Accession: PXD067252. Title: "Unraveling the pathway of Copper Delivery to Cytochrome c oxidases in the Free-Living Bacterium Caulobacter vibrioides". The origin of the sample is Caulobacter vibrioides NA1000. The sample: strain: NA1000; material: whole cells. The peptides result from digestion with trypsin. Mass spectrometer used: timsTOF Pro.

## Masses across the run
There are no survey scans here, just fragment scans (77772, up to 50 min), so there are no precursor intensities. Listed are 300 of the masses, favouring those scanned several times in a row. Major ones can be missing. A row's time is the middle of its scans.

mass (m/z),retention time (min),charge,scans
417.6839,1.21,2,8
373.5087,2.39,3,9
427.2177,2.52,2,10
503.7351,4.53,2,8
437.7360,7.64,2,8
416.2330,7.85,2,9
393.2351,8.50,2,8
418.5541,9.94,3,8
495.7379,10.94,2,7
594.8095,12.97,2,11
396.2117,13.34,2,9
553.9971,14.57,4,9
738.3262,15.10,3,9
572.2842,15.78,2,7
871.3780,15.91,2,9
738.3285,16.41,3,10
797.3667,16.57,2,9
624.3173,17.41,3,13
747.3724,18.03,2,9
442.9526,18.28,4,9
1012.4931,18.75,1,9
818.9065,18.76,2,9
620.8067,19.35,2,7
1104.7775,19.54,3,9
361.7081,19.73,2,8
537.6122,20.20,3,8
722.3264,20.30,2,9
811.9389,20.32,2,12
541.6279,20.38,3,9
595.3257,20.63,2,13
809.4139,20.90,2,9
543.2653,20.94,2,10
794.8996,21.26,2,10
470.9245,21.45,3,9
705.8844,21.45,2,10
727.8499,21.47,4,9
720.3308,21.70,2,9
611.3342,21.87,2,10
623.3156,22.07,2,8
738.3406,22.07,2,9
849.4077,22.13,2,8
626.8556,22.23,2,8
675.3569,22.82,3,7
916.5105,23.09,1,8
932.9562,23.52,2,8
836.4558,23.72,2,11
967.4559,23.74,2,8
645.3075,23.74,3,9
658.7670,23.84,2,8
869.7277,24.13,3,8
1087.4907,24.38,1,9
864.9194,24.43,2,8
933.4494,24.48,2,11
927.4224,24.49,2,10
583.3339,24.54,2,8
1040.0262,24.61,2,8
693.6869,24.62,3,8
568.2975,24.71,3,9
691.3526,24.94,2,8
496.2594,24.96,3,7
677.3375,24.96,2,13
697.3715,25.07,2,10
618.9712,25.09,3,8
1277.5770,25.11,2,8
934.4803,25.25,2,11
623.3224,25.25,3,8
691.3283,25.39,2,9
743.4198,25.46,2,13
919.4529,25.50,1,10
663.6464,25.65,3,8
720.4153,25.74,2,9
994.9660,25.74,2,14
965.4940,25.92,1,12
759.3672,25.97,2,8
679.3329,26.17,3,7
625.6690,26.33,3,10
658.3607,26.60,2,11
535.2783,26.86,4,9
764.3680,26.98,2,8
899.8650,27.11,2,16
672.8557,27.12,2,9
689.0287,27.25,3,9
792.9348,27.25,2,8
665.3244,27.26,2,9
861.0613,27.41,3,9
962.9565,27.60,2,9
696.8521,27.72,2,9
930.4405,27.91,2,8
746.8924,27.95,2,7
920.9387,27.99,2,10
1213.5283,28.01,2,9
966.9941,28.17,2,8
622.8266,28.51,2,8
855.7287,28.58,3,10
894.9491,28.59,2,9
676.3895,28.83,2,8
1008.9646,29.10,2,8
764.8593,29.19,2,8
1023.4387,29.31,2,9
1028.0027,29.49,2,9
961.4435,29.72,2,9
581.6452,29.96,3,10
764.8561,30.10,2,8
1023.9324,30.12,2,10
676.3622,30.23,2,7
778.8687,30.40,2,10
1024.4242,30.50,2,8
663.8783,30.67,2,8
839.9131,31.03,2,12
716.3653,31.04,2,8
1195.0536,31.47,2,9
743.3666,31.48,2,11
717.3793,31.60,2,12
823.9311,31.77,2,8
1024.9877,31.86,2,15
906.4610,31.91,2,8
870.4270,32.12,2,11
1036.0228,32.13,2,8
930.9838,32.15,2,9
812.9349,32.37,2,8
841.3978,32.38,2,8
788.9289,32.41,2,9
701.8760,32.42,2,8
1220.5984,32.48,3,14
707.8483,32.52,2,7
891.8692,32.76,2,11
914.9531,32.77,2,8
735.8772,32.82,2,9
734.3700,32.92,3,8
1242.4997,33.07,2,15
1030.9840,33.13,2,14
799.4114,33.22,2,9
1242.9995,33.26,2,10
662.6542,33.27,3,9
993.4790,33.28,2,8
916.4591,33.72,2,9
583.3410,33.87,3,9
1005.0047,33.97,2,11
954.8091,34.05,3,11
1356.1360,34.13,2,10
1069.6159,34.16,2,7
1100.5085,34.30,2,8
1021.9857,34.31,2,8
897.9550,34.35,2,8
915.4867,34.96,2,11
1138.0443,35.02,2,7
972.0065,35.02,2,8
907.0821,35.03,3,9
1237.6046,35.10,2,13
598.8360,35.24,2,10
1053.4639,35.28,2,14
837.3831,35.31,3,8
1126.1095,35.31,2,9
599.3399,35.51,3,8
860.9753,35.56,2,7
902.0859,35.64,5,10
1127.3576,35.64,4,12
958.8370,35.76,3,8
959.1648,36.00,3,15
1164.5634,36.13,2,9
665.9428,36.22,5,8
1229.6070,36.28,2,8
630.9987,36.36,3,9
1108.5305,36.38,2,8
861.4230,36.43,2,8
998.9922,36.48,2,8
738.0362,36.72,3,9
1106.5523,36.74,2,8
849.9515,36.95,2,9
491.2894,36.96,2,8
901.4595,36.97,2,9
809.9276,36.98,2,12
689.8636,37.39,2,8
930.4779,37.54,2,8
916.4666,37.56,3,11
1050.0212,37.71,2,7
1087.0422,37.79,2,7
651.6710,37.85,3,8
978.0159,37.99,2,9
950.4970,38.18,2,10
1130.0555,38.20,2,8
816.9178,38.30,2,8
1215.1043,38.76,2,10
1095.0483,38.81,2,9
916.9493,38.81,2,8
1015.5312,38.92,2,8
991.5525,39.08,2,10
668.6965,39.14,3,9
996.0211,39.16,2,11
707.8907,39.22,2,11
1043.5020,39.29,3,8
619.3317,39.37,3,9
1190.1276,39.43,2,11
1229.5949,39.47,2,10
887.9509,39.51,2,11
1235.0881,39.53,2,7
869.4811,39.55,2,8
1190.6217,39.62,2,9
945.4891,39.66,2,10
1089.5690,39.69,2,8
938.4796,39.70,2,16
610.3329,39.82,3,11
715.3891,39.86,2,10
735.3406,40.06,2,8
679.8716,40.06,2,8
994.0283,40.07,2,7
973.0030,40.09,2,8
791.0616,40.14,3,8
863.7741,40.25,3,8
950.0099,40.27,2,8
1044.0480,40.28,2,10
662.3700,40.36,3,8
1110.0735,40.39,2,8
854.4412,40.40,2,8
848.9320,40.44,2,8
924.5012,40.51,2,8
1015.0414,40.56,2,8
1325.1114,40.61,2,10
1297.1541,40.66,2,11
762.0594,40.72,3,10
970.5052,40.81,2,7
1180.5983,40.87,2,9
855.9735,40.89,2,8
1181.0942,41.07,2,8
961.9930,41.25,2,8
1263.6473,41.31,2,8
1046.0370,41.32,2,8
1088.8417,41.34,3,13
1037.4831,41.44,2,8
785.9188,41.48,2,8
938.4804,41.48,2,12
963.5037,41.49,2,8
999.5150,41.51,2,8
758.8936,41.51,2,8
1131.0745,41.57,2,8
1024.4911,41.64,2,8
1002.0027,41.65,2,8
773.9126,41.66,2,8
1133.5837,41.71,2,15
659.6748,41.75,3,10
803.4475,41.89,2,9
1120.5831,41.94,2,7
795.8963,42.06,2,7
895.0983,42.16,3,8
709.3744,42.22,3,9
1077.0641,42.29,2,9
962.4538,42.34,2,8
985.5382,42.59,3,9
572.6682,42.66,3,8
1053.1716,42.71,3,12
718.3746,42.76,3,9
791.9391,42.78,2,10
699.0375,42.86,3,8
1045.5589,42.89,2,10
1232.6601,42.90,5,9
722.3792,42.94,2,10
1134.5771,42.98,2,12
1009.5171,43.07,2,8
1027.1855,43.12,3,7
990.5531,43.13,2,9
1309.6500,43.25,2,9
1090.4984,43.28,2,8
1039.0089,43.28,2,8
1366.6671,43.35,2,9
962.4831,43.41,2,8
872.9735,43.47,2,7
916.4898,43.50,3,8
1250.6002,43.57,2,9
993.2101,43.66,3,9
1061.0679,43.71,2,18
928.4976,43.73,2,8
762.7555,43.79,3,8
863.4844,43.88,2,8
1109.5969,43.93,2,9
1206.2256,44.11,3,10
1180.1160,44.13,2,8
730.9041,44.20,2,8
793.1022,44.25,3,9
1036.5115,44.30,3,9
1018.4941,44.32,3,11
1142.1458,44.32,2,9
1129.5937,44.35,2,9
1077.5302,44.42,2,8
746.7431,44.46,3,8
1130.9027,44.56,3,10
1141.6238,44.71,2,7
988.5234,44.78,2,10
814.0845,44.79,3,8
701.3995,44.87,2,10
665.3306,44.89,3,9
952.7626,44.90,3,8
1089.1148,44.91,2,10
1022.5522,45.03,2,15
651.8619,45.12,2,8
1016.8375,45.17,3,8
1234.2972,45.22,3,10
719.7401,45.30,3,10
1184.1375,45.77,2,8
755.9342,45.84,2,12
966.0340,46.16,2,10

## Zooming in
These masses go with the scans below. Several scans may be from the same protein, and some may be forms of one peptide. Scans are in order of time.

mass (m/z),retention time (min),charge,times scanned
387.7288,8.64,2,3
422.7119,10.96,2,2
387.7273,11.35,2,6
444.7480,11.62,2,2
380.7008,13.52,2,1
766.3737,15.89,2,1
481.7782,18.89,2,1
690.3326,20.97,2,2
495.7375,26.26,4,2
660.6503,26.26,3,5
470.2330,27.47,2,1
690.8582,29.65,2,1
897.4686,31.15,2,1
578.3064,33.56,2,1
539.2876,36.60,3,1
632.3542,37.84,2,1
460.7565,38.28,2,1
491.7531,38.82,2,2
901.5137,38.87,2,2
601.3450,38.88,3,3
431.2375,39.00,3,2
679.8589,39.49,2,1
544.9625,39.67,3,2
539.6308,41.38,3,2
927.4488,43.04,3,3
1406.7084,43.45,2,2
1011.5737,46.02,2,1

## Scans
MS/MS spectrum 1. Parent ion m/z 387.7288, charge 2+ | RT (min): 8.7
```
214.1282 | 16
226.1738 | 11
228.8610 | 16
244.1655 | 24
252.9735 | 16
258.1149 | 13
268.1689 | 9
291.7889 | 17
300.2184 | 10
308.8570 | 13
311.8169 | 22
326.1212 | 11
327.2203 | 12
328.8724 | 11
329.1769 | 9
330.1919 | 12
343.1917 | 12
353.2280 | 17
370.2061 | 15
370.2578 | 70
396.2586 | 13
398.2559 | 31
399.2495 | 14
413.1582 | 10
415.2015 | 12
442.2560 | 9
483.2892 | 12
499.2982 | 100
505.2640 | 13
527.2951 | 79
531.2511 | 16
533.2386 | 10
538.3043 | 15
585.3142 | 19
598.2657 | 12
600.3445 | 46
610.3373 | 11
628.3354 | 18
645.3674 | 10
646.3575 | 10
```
First choice: RLGAETK 0.95
From: DUF2491 domain-containing protein (CCNA_02449, A0A0H3C9T3)
Peak labels: 499.2982: a5+; 527.2951: b5+; 370.2578: a4+; 600.3445: y6-H2O+; 398.2559: b4+; 628.3354: b6+; 505.2640: y5+; 327.2203: b3+; 610.3373: b6-H2O+

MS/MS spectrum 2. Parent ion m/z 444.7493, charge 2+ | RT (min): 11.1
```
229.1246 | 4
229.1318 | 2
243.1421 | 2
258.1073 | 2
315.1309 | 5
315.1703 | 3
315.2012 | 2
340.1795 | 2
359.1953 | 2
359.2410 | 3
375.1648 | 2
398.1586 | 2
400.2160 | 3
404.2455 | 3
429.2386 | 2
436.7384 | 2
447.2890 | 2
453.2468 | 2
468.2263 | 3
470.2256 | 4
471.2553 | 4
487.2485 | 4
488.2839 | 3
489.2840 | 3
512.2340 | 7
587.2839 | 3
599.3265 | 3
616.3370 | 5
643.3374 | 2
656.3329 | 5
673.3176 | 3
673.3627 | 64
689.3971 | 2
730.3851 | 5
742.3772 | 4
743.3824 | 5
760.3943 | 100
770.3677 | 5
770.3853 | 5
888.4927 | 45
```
First choice: KSGGAELAR 0.99
From: Cell cycle regulatory protein GcrA (gcrA, A0A0H3C9J4)
Peak labels: 760.3943: y8+; 673.3627: y7+; 888.4927: precursor+; 315.1309: internal-GGAE; 616.3370: y6+; 656.3329: y7-NH3+; 471.2553: y4-NH3+; 742.3772: y8-H2O+; 359.2410: y3+; 488.2839: y4+; 229.1318: y2-NH3+; 643.3374: b7+; 258.1073: internal-GAE

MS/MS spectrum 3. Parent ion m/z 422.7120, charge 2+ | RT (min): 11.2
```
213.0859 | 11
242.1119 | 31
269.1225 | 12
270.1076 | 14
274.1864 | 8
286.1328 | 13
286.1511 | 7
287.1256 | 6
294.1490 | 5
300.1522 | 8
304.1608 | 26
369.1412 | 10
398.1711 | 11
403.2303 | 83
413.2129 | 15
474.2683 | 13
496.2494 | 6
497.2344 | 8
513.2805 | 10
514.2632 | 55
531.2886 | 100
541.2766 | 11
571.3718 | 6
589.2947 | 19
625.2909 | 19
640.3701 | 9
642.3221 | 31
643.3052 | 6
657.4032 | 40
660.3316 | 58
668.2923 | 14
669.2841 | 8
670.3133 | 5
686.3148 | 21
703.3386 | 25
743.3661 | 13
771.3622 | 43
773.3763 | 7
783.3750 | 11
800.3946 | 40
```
First choice: TT(-h2o)EQVER 0.85; else T(-h2o)TEQVER 0.05
The doubt is over which residue is modified.
From: Elongation factor P (efp, B8H1A0)
Peak labels (first sequence): 531.2886: y4+; 403.2303: y3+; 660.3316: y5+; 514.2632: y4-NH3+; 642.3221: y5-H2O+; 304.1608: y2+; 743.3661: y6+; 213.0859: internal-T(-h2o)E; 513.2805: y4-H2O+; 286.1511: y2-H2O+; 643.3052: y5-NH3+

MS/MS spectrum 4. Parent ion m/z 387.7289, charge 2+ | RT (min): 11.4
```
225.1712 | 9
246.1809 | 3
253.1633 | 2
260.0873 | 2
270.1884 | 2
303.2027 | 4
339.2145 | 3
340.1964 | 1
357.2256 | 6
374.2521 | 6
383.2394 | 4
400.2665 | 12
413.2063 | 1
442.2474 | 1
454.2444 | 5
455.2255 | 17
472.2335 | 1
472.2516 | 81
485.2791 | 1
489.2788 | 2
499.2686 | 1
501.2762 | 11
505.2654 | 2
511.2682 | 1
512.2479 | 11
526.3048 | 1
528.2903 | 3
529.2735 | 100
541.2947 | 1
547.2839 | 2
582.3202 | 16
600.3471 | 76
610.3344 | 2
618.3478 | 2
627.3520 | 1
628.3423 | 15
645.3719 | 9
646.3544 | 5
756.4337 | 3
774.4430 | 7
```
First choice: RISDGVK 0.99
From: Elongation factor P (efp, B8H1A0)
Peak labels: 529.2735: b5+; 472.2516: b4+; 600.3471: a6+; 455.2255: b4-NH3+; 628.3423: b6+; 501.2762: a5+; 512.2479: b5-NH3+; 774.4430: precursor+; 357.2256: b3+; 454.2444: b4-H2O+; 303.2027: y3+; 246.1809: y2+; 339.2145: b3-H2O+; 260.0873: internal-SDG; 270.1884: b2+; 618.3478: y6+; 253.1633: b2-NH3+; 505.2654: y5+; 610.3344: b6-H2O+; 340.1964: b3-NH3+; 511.2682: b5-H2O+

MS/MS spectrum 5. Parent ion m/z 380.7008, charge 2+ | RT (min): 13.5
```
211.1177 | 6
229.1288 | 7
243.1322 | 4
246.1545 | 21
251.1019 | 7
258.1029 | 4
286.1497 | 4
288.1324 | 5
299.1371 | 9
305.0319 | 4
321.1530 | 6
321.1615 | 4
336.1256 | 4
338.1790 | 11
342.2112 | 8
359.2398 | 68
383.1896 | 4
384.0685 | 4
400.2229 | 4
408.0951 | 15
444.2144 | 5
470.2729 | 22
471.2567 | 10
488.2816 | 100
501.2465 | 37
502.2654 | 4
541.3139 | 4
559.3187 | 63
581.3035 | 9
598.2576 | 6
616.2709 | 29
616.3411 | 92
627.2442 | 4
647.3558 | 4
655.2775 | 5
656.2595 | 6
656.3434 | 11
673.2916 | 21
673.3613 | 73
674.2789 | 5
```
Compared with scan 2, this peptide measures about 128.10 Da lighter. The peaks in common include that scan's y3+, y4+, y6+ and y7+.
First choice: SGGAELAR 0.99
From: Cell cycle regulatory protein GcrA (gcrA, A0A0H3C9J4)
Peak labels: 488.2816: y4+; 616.3411: y6+; 673.3613: y7+; 359.2398: y3+; 559.3187: y5+; 470.2729: y4-H2O+; 246.1545: y2+; 471.2567: y4-NH3+; 342.2112: y3-NH3+; 229.1288: y2-NH3+; 243.1322: internal-EL; 541.3139: y5-H2O+

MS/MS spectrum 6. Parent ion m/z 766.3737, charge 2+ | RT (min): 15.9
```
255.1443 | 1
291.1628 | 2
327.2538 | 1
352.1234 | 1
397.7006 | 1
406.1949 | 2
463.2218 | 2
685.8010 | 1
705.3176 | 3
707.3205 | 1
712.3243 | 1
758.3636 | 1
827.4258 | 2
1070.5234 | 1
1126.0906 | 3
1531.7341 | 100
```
First choice: VVRDELDQNGDGSK 0.90
From: Glycosyltransferase (CCNA_00466, A0A0H3C5G9)
Peak labels: 1531.7341: precursor+; 705.3176: y7+; 406.1949: y4+; 463.2218: y5+; 291.1628: y3+; 827.4258: b7+; 327.2538: a3+

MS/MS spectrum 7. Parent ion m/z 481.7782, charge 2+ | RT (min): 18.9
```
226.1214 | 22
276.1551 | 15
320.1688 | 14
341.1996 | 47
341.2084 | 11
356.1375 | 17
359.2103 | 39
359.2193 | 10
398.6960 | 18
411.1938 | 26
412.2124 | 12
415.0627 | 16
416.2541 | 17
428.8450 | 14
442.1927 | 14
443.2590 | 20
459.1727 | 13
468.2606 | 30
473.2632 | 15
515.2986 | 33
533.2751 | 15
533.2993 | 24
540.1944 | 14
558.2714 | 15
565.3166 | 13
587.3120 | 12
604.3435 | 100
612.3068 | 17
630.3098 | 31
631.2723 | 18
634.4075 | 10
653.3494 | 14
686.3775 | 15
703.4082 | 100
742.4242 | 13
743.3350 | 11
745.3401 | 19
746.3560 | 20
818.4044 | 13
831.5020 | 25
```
First choice: MKVAASSLR 0.99
From: Elongation factor P (efp, B8H1A0)
Peak labels: 604.3435: y6+; 703.4082: y7+; 341.1996: b3-H2O+; 359.2103: b3+; 831.5020: y8+; 533.2993: y5+; 416.2541: y8++; 473.2632: precursor-NH3++; 686.3775: y7-NH3+; 587.3120: y6-NH3+

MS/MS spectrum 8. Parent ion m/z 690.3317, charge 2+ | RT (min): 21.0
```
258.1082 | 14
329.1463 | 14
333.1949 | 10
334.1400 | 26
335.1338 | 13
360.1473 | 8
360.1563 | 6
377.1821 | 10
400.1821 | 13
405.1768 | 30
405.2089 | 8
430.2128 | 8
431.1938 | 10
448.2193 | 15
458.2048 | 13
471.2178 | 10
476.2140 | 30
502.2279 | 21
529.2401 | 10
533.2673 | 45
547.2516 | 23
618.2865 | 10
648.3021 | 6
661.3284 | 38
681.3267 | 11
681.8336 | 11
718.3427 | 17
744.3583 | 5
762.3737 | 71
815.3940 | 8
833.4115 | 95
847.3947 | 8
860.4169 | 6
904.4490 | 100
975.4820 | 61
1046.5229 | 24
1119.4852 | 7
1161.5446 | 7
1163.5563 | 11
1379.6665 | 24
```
First choice: FADAAAATQGAETR 0.99
From: ABC-2 type transport system permease protein (CCNA_00880, A0A0H3C6Q8)
Peak labels: 904.4490: y9+; 833.4115: y8+; 762.3737: y7+; 975.4820: y10+; 533.2673: y5+; 661.3284: y6+; 476.2140: b5+; 405.1768: b4+; 334.1400: b3+; 1046.5229: y11+; 547.2516: b6+; 448.2193: a5+; 329.1463: internal-ADAA; 258.1082: internal-ADA; 458.2048: b5-H2O+; 681.8336: precursor-H2O++ M+1; 681.3267: precursor-H2O++; 529.2401: b6-H2O+; 377.1821: a4+; 618.2865: b7+; 405.2089: y3+; 815.3940: y8-H2O+; 847.3947: b9+; 1161.5446: y12+; 744.3583: y7-H2O+

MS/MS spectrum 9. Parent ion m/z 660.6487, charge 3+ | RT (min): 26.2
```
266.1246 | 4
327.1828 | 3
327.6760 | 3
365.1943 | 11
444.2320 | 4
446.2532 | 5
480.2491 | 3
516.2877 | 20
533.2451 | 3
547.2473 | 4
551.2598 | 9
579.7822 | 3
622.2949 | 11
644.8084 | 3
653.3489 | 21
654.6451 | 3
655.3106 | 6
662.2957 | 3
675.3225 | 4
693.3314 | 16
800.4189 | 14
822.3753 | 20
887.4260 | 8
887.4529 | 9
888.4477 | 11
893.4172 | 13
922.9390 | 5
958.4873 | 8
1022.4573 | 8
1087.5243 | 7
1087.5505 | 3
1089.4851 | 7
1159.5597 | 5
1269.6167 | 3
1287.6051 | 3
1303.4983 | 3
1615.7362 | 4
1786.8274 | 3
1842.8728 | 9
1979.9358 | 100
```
First choice: HGAVADAAEAEASFHAQAAR 0.99
From: ASC-1 homology domain protein (CCNA_00804, A0A0H3C5L6)
Peak labels: 1979.9358: precursor+; 653.3489: y6+; 822.3753: b9+; 516.2877: y5+; 693.3314: b8+; 800.4189: y7+; 893.4172: b10+; 622.2949: b7+; 365.1943: b4+; 887.4529: y8+; 551.2598: b6+; 1842.8728: y19+; 1022.4573: b11+; 958.4873: y9+; 1087.5243: y10+; 1615.7362: y16+; 444.2320: y8++; 547.2473: b12++; 266.1246: b3+; 675.3225: b8-H2O+; 654.6451: precursor-H2O+++; 1287.6051: y12+; 1269.6167: y12-H2O+; 327.1828: y6++; 533.2451: b6-H2O+; 579.7822: y11++

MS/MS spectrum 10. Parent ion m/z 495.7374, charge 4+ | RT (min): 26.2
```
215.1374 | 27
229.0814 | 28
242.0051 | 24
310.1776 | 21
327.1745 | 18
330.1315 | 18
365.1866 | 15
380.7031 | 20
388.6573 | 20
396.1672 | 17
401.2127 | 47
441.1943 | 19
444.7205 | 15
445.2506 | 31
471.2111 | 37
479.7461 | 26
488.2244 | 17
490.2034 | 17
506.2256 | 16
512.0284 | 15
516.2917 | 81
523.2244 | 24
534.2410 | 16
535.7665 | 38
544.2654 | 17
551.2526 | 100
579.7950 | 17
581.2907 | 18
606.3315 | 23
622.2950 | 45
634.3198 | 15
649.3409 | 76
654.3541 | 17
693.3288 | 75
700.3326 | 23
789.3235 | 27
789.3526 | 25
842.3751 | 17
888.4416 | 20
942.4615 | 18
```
The same neutral mass as scan 9, in a different charge state and at about the same time. Shared peaks include that scan's b4+, b6+, b7+, b8+, y5+, y6++ and y11++.
First choice: HGAVADAAEAEASFHAQAAR 0.99
From: ASC-1 homology domain protein (CCNA_00804, A0A0H3C5L6)
Peak labels: 551.2526: b6+; 516.2917: y5+; 693.3288: b8+; 622.2950: b7+; 445.2506: y4+; 479.7461: y9++; 327.1745: y6++; 330.1315: internal-EAE; 544.2654: y10++; 579.7950: y11++; 365.1866: b4+

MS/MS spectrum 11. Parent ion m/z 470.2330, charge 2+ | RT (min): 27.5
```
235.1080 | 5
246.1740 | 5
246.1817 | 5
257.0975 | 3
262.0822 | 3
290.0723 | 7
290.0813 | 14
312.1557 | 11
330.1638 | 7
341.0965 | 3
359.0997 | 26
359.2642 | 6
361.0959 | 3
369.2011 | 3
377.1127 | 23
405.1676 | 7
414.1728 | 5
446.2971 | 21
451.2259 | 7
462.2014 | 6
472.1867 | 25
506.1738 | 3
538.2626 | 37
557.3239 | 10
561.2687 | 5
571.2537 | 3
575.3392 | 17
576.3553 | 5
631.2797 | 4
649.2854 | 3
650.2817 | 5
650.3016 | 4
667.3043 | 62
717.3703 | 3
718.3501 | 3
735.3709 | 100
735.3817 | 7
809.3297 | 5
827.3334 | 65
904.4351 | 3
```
First choice: GFC(cam)ESIVK 0.99
From: Glycosyltransferase (CCNA_00466, A0A0H3C5G9)
Peak labels: 735.3709: y6+; 359.0997: internal-C(cam)ES-H2O; 377.1127: internal-C(cam)ES; 446.2971: y4+; 575.3392: y5+; 312.1557: internal-ESI-H2O; 557.3239: y5-H2O+; 330.1638: internal-ESI; 359.2642: y3+; 246.1817: y2+; 718.3501: y6-NH3+

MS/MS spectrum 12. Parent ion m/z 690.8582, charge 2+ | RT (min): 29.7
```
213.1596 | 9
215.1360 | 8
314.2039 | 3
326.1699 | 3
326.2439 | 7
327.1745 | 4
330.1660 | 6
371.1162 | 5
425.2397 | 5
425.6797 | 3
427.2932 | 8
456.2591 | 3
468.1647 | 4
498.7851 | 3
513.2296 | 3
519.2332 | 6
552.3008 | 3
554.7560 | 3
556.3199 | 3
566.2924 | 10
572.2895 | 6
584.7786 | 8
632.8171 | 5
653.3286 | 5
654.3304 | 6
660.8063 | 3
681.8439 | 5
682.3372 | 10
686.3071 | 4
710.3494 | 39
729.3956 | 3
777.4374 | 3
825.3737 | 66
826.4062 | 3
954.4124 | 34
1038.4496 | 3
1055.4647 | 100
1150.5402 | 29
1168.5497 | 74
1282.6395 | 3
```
First choice: VILTEDGSYVER 0.99
From: Elongation factor P (efp, B8H1A0)
Peak labels: 1055.4647: y9+; 1168.5497: y10+; 825.3737: y7+; 710.3494: y6+; 954.4124: y8+; 1150.5402: y10-H2O+; 682.3372: precursor-NH3++; 566.2924: y4+; 213.1596: b2+; 584.7786: y10++; 427.2932: b4+; 326.2439: b3+; 519.2332: y9-H2O++; 681.8439: precursor-H2O++; 653.3286: y5+

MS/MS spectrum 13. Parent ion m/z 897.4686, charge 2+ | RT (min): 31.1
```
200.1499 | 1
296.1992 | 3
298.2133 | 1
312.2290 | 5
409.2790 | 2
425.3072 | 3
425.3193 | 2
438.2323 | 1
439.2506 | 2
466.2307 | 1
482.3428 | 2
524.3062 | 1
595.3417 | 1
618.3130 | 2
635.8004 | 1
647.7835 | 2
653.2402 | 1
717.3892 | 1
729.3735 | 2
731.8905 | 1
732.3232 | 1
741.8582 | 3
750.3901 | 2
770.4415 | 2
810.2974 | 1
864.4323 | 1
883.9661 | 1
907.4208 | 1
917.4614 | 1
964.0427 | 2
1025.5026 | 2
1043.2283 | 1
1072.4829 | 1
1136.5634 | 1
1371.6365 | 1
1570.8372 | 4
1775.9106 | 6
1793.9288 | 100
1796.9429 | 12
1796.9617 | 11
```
First choice: VVILTEDGSYVERAKD 0.90
From: Elongation factor P (efp, B8H1A0)
Peak labels: 1793.9288: precursor+; 312.2290: b3+; 741.8582: y13++; 425.3072: b4+; 770.4415: b7+; 618.3130: y5+; 717.3892: y6+

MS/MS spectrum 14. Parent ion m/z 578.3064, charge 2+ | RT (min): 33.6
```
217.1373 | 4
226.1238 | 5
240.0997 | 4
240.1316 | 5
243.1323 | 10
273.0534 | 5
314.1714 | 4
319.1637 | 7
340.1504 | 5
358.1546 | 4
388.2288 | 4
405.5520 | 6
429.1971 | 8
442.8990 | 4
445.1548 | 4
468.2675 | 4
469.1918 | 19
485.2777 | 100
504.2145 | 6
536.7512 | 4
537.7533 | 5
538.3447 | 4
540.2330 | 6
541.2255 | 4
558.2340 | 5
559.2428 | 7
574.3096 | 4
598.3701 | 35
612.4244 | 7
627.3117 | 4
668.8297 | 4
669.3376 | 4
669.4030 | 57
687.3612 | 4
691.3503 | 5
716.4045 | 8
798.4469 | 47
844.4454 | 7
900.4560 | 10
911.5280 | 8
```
First choice: EDLEALPGVGR 0.99
From: Endonuclease III (nth, A0A0H3CCN1)
Peak labels: 485.2777: y5+; 669.4030: y7+; 798.4469: y8+; 598.3701: y6+; 469.1918: b4-H2O+; 243.1323: internal-LE; 429.1971: internal-DLEA; 911.5280: y9+; 540.2330: b5-H2O+; 340.1504: b3-H2O+; 558.2340: b5+; 314.1714: internal-LEA; 358.1546: b3+; 388.2288: y4+

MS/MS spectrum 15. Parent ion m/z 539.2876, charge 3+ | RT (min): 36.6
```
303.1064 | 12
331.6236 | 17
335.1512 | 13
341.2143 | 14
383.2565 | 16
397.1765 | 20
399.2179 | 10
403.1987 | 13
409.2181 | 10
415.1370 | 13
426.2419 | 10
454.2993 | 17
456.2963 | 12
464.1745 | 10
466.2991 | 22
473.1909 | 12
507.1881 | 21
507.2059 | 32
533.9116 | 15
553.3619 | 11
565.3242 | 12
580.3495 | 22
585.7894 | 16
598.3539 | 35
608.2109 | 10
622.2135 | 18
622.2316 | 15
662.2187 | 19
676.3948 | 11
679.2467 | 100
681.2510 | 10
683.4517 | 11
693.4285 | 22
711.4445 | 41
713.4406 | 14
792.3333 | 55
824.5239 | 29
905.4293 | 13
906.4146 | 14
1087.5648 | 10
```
First choice: EKLNIIIIGDGDC(cam)R 0.99
From: Glycosyltransferase (CCNA_00466, A0A0H3C5G9)
Peak labels: 679.2467: y6+; 792.3333: y7+; 711.4445: b6+; 598.3539: b5+; 507.2059: y4+; 824.5239: b7+; 693.4285: b6-H2O+; 580.3495: b5-H2O+; 662.2187: y6-NH3+; 622.2316: y5+; 335.1512: y2+; 905.4293: y8+; 303.1064: y5-NH3++; 683.4517: a6+

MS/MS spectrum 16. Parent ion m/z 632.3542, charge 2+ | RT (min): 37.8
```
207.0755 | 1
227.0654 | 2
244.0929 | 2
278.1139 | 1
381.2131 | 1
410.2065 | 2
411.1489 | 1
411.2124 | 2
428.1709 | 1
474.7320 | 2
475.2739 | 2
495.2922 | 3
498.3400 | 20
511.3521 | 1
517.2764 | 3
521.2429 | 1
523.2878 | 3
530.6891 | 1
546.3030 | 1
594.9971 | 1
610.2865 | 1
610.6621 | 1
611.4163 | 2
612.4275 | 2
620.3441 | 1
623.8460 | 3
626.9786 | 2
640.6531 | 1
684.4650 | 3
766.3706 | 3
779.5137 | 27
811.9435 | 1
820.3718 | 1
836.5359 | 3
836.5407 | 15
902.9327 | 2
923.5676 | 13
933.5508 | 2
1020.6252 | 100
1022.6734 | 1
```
First choice: DQPSGPALPIIR 0.99
From: DUF2491 domain-containing protein (CCNA_02449, A0A0H3C9T3)
Peak labels: 1020.6252: y10+; 779.5137: y7+; 498.3400: y4+; 923.5676: y9+; 523.2878: internal-PSGPAL; 766.3706: b8+; 836.5359: y8+; 623.8460: precursor-NH3++; 244.0929: b2+; 227.0654: b2-NH3+; 410.2065: internal-PSGPA; 411.1489: b4-NH3+

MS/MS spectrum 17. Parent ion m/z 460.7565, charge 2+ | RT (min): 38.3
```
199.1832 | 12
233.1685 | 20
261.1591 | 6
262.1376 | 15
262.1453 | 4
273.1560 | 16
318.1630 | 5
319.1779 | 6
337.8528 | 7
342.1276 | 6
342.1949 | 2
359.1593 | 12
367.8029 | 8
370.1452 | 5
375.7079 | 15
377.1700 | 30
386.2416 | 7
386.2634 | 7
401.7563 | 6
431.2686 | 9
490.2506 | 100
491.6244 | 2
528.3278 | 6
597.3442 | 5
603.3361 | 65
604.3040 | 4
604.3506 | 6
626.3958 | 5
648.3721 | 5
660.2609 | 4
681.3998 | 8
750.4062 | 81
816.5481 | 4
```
First choice: no confident match

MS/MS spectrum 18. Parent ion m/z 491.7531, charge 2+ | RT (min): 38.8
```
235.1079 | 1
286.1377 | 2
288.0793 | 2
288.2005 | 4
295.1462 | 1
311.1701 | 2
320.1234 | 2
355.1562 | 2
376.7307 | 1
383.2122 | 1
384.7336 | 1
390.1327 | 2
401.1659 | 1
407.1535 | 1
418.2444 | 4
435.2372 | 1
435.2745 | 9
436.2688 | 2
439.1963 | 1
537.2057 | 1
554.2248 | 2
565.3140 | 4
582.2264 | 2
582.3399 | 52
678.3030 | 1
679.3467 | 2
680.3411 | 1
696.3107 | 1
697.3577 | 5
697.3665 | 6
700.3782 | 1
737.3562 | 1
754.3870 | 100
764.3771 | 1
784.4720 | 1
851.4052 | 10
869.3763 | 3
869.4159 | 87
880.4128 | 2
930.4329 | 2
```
First choice: LDGDFFLR 0.99
From: Glycosyltransferase (CCNA_00466, A0A0H3C5G9)
Peak labels: 754.3870: y6+; 869.4159: y7+; 582.3399: y4+; 851.4052: y7-H2O+; 435.2745: y3+; 697.3665: y5+; 288.2005: y2+; 565.3140: y4-NH3+; 418.2444: y3-NH3+; 320.1234: internal-GDF; 286.1377: b3+; 680.3411: y5-NH3+; 295.1462: internal-FF; 401.1659: b4+; 737.3562: y6-NH3+

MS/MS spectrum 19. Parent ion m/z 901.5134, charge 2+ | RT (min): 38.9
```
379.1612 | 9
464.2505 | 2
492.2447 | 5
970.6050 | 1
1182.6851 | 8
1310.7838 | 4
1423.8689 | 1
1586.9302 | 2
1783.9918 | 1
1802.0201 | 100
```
First choice: SQYIKPDLVNVVTLGR 0.90
From: Glycosyltransferase (CCNA_00466, A0A0H3C5G9)
Peak labels: 1802.0201: precursor+; 379.1612: b3+; 1182.6851: y11+; 492.2447: b4+; 1310.7838: y12+; 1586.9302: y14+; 464.2505: b8-H2O++; 970.6050: y9+; 1423.8689: y13+

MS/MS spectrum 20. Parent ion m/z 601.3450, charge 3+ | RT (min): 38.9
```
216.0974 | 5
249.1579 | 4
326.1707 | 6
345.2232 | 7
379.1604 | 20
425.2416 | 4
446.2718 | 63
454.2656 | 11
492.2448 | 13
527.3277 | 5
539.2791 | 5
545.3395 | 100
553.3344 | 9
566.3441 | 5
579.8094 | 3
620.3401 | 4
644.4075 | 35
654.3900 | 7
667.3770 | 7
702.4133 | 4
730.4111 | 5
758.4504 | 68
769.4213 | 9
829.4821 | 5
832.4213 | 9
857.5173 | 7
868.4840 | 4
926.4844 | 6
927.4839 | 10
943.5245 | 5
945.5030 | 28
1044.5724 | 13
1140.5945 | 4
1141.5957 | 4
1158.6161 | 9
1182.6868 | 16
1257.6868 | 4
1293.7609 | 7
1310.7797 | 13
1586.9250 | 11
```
Same neutral mass as scan 19, in a different charge state and at about the same time. Shared peaks include scan 19's b3+, b4+, y11+, y12+ and y14+.
First choice: SQYIKPDLVNVVTLGR 0.99
From: Glycosyltransferase (CCNA_00466, A0A0H3C5G9)
Peak labels: 545.3395: y5+; 758.4504: y7+; 446.2718: y4+; 644.4075: y6+; 945.5030: b8+; 379.1604: b3+; 1182.6868: y11+; 492.2448: b4+; 1044.5724: b9+; 1310.7797: y12+; 454.2656: internal-IKPD; 1586.9250: y14+; 927.4839: b8-H2O+; 832.4213: b7+; 1158.6161: b10+; 1293.7609: y12-NH3+; 857.5173: y8+; 345.2232: y3+; 326.1707: internal-PDL; 216.0974: b2+; 539.2791: internal-PDLVN; 527.3277: y5-H2O+; 1141.5957: b10-NH3+; 1257.6868: b11+; 425.2416: internal-PDLV; 620.3401: b5+; 1140.5945: b10-H2O+; 579.8094: b10++

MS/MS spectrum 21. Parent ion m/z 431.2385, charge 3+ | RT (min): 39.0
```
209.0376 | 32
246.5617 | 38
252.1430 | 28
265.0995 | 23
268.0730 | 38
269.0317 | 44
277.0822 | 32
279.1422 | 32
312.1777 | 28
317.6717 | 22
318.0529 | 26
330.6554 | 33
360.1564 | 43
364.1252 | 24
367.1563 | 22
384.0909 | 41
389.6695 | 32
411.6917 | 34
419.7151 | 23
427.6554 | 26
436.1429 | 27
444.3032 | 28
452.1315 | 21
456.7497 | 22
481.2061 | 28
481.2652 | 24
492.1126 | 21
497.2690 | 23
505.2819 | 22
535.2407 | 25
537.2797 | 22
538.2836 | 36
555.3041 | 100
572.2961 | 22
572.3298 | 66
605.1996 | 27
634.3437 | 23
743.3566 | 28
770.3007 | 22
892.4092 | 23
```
First choice: LFQTVMLFHR 0.60; else other 0.40
From: DUF2491 domain-containing protein (CCNA_02449, A0A0H3C9T3), if the peptide is right
Peak labels: 555.3041: y4-NH3+; 572.3298: y4+; 312.1777: y2+

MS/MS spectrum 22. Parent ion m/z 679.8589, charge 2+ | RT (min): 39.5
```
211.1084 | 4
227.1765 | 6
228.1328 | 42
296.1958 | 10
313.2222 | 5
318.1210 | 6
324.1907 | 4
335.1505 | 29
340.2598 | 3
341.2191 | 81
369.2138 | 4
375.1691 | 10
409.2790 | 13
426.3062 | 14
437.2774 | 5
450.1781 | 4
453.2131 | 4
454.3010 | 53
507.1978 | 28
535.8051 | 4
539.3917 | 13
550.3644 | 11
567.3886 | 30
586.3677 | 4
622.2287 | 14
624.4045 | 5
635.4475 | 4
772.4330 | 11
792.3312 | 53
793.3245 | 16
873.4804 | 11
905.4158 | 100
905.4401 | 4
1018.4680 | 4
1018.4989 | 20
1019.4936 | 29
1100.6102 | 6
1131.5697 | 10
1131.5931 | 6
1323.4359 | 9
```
Against scan 15, the neutral mass is about 257.14 Da lighter. The peaks in common include scan 15's y2+, y4+, y5+, y7+ and y8+. Shifted by that mass: that scan's b5+ to 341.2191 (b3+ here), b6+ to 454.3010 (b4+ here), b7+ to 567.3886 (b5+ here).
First choice: LNIIIIGDGDC(cam)R 0.98
From: Glycosyltransferase (CCNA_00466, A0A0H3C5G9)
Peak labels: 905.4158: y8+; 341.2191: b3+; 454.3010: b4+; 792.3312: y7+; 228.1328: b2+; 567.3886: b5+; 335.1505: y2+; 507.1978: y4+; 1018.4989: y9+; 426.3062: a4+; 622.2287: y5+; 539.3917: a5+; 550.3644: b5-NH3+; 1131.5931: y10+; 227.1765: internal-II; 318.1210: y2-NH3+; 437.2774: b4-NH3+; 313.2222: a3+; 453.2131: y8++; 450.1781: y3+; 211.1084: b2-NH3+; 324.1907: b3-NH3+; 340.2598: internal-III

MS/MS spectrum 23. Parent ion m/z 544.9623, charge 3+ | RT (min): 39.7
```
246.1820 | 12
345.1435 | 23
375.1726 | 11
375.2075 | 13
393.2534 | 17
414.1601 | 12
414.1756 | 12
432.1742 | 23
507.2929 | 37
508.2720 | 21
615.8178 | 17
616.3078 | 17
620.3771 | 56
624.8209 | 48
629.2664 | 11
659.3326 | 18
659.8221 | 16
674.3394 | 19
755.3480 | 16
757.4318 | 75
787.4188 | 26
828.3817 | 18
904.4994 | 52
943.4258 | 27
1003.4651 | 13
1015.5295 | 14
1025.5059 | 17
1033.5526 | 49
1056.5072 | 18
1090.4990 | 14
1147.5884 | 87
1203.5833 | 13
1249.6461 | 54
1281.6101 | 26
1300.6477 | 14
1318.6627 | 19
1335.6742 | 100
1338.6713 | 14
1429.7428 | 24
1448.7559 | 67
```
First choice: AILSTNEFHLNFVK 0.99
From: Glycosyltransferase (CCNA_00466, A0A0H3C5G9)
Peak labels: 1335.6742: y11+; 1147.5884: y9+; 757.4318: y6+; 1448.7559: y12+; 620.3771: y5+; 904.4994: y7+; 1033.5526: y8+; 624.8209: y10++; 507.2929: y4+; 345.1435: internal-TNE; 432.1742: internal-STNE; 508.2720: y8-H2O++; 1318.6627: y11-NH3+; 659.3326: y11-H2O++; 616.3078: y10-NH3++; 393.2534: y3+; 615.8178: y10-H2O++; 659.8221: y11-NH3++; 1015.5295: y8-H2O+; 414.1756: internal-EFH; 246.1820: y2+

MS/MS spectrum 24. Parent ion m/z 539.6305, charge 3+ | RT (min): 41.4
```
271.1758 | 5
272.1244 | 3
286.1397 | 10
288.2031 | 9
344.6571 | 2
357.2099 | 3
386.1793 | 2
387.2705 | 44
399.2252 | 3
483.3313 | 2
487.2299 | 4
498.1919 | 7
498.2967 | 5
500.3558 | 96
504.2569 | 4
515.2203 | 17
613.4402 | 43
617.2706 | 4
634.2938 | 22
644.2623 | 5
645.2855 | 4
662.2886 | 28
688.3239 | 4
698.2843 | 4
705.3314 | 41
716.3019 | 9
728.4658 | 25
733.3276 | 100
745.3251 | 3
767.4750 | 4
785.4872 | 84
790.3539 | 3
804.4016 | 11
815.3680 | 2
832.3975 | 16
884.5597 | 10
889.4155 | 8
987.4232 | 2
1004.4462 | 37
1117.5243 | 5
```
First choice: NDREFAVGDILVLR 0.99
From: ASC-1 homology domain protein (CCNA_00804, A0A0H3C5L6)
Peak labels: 733.3276: b6+; 500.3558: y4+; 785.4872: y7+; 387.2705: y3+; 613.4402: y5+; 705.3314: a6+; 1004.4462: b9+; 662.2886: b5+; 728.4658: y6+; 634.2938: a5+; 515.2203: b4+; 832.3975: b7+; 804.4016: a7+; 884.5597: y8+; 286.1397: internal-GDI; 716.3019: b6-NH3+; 288.2031: y2+; 889.4155: b8+; 498.1919: b4-NH3+; 271.1758: y2-NH3+; 1117.5243: b10+; 767.4750: y7-H2O+; 504.2569: internal-REFA; 487.2299: a4+; 272.1244: internal-VGD; 399.2252: internal-GDIL; 987.4232: b9-NH3+; 386.1793: b3+; 483.3313: y4-NH3+; 815.3680: b7-NH3+

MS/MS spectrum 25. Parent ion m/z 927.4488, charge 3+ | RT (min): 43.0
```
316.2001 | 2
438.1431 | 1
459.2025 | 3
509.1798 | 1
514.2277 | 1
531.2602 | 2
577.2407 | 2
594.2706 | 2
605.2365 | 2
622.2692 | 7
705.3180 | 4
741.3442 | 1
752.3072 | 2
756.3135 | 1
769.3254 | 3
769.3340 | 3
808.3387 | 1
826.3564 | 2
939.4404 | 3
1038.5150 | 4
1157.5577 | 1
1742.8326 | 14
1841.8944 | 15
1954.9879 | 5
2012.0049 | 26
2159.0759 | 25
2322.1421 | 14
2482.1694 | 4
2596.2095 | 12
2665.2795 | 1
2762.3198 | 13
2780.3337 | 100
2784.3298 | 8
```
First choice: LANC(cam)YFGIVPNVVRDELDQNGDGSK 0.90
From: Glycosyltransferase (CCNA_00466, A0A0H3C5G9)
Peak labels: 2780.3337: precursor+; 2012.0049: y19+; 2159.0759: y20+; 1841.8944: y17+; 2322.1421: y21+; 1742.8326: y16+; 2596.2095: y23+; 622.2692: b5+; 1954.9879: y18+; 2482.1694: y22+; 1038.5150: b9+; 705.3180: y7+; 769.3340: b6+; 459.2025: b4+; 939.4404: b8+; 594.2706: a5+; 605.2365: b5-NH3+; 752.3072: b6-NH3+; 826.3564: b7+; 438.1431: internal-NC(cam)Y; 741.3442: a6+; 509.1798: internal-ANC(cam)Y; 808.3387: b7-H2O+

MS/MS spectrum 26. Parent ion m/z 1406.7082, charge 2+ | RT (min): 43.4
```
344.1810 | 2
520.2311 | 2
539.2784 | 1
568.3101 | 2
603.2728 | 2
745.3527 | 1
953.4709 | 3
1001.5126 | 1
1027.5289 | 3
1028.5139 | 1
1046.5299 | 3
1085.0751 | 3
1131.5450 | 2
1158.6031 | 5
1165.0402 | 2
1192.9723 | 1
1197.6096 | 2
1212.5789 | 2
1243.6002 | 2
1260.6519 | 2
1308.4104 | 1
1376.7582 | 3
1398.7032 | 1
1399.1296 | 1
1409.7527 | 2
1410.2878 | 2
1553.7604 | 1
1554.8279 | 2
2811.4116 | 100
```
First choice: YNPDIEITVITPAQVDQAVNGGAGVDR 0.60; else other 0.40
From: Glycosyltransferase (CCNA_00466, A0A0H3C5G9), if the peptide is right
Peak labels: 1158.6031: b10+; 1027.5289: b9-H2O+; 603.2728: b5+; 1409.7527: b13-H2O+; 1028.5139: b9-NH3+; 745.3527: y8+; 1553.7604: y16+

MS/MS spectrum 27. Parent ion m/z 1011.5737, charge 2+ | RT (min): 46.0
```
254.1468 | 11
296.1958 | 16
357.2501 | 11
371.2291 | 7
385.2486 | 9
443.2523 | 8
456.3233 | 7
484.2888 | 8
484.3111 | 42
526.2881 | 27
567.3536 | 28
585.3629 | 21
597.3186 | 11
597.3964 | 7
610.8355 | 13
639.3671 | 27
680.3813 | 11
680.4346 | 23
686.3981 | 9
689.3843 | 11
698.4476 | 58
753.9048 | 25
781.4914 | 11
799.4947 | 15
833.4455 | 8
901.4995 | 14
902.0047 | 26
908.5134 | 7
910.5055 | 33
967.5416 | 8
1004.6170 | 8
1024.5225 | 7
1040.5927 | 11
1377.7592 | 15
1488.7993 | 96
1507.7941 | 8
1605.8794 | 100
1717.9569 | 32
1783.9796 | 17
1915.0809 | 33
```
First choice: LTGLVTLTTSAFATEVLTLA 0.90
From: S-layer protein (rsaA, P35828)
Peak labels: 1605.8794: b16+; 1488.7993: b15-H2O+; 698.4476: b7+; 484.3111: b5+; 1915.0809: b19-H2O+; 567.3536: b6-H2O+; 680.4346: b7-H2O+; 585.3629: b6+; 799.4947: b8+; 1377.7592: b14+; 357.2501: a4+; 781.4914: b8-H2O+; 385.2486: b4+; 443.2523: internal-TEVL; 371.2291: internal-TGLV; 456.3233: a5+

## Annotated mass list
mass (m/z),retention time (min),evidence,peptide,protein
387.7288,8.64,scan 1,RLGAETK,DUF2491 domain-containing protein (A0A0H3C9T3)
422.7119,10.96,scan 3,TT(-h2o)EQVER (site uncertain),efp
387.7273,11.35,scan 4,RISDGVK,efp
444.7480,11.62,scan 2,KSGGAELAR,gcrA
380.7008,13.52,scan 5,SGGAELAR,gcrA
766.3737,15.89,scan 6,VVRDELDQNGDGSK,Glycosyltransferase (A0A0H3C5G9)
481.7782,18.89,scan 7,MKVAASSLR,efp
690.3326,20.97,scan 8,FADAAAATQGAETR,ABC-2 type transport system permease protein (A0A0H3C6Q8)
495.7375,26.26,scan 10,HGAVADAAEAEASFHAQAAR,ASC-1 homology domain protein (A0A0H3C5L6)
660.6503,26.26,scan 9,HGAVADAAEAEASFHAQAAR,ASC-1 homology domain protein (A0A0H3C5L6)
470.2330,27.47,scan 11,GFC(cam)ESIVK,Glycosyltransferase (A0A0H3C5G9)
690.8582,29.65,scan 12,VILTEDGSYVER,efp
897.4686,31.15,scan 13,VVILTEDGSYVERAKD,efp
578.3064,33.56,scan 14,EDLEALPGVGR,nth
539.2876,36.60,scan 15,EKLNIIIIGDGDC(cam)R,Glycosyltransferase (A0A0H3C5G9)
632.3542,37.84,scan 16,DQPSGPALPIIR,DUF2491 domain-containing protein (A0A0H3C9T3)
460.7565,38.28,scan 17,unknown,-
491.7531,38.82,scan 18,LDGDFFLR,Glycosyltransferase (A0A0H3C5G9)
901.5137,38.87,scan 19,SQYIKPDLVNVVTLGR,Glycosyltransferase (A0A0H3C5G9)
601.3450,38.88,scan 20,SQYIKPDLVNVVTLGR,Glycosyltransferase (A0A0H3C5G9)
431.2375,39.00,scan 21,LFQTVMLFHR (uncertain),"DUF2491 domain-containing protein (A0A0H3C9T3), if the peptide is right"
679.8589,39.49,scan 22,LNIIIIGDGDC(cam)R,Glycosyltransferase (A0A0H3C5G9)
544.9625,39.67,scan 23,AILSTNEFHLNFVK,Glycosyltransferase (A0A0H3C5G9)
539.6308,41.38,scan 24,NDREFAVGDILVLR,ASC-1 homology domain protein (A0A0H3C5L6)
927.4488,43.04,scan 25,LANC(cam)YFGIVPNVVRDELDQNGDGSK,Glycosyltransferase (A0A0H3C5G9)
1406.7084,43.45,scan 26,YNPDIEITVITPAQVDQAVNGGAGVDR (uncertain),"Glycosyltransferase (A0A0H3C5G9), if the peptide is right"
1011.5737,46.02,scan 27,LTGLVTLTTSAFATEVLTLA,rsaA

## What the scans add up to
- Scans 1 and 16: 2 peptides of DUF2491 domain-containing protein (CCNA_02449, A0A0H3C9T3). These scans cover residues 12-23 and 40-46 of its 217 residues. Scan 21 may belong here too.
- Scans 2 and 5: 2 peptides of Cell cycle regulatory protein GcrA (gcrA, A0A0H3C9J4). These scans cover residues 159-167 of its 173 residues.
- Scans 3, 4, 7, 12 and 13: 5 peptides of Elongation factor P (efp, B8H1A0). These scans cover residues 1-9, 44-50, 57-63 and 173-188 of its 188 residues.
- Scans 6, 11, 15, 18, 19, 20, 22, 23 and 25: 8 peptides of Glycosyltransferase (CCNA_00466, A0A0H3C5G9). These scans cover residues 23-30, 74-81, 171-184, 195-235 and 262-275 of its 414 residues. Scan 26 may belong here too.
- Scans 9, 10 and 24: 2 peptides of ASC-1 homology domain protein (CCNA_00804, A0A0H3C5L6). These scans cover residues 28-41 and 137-156 of its 161 residues.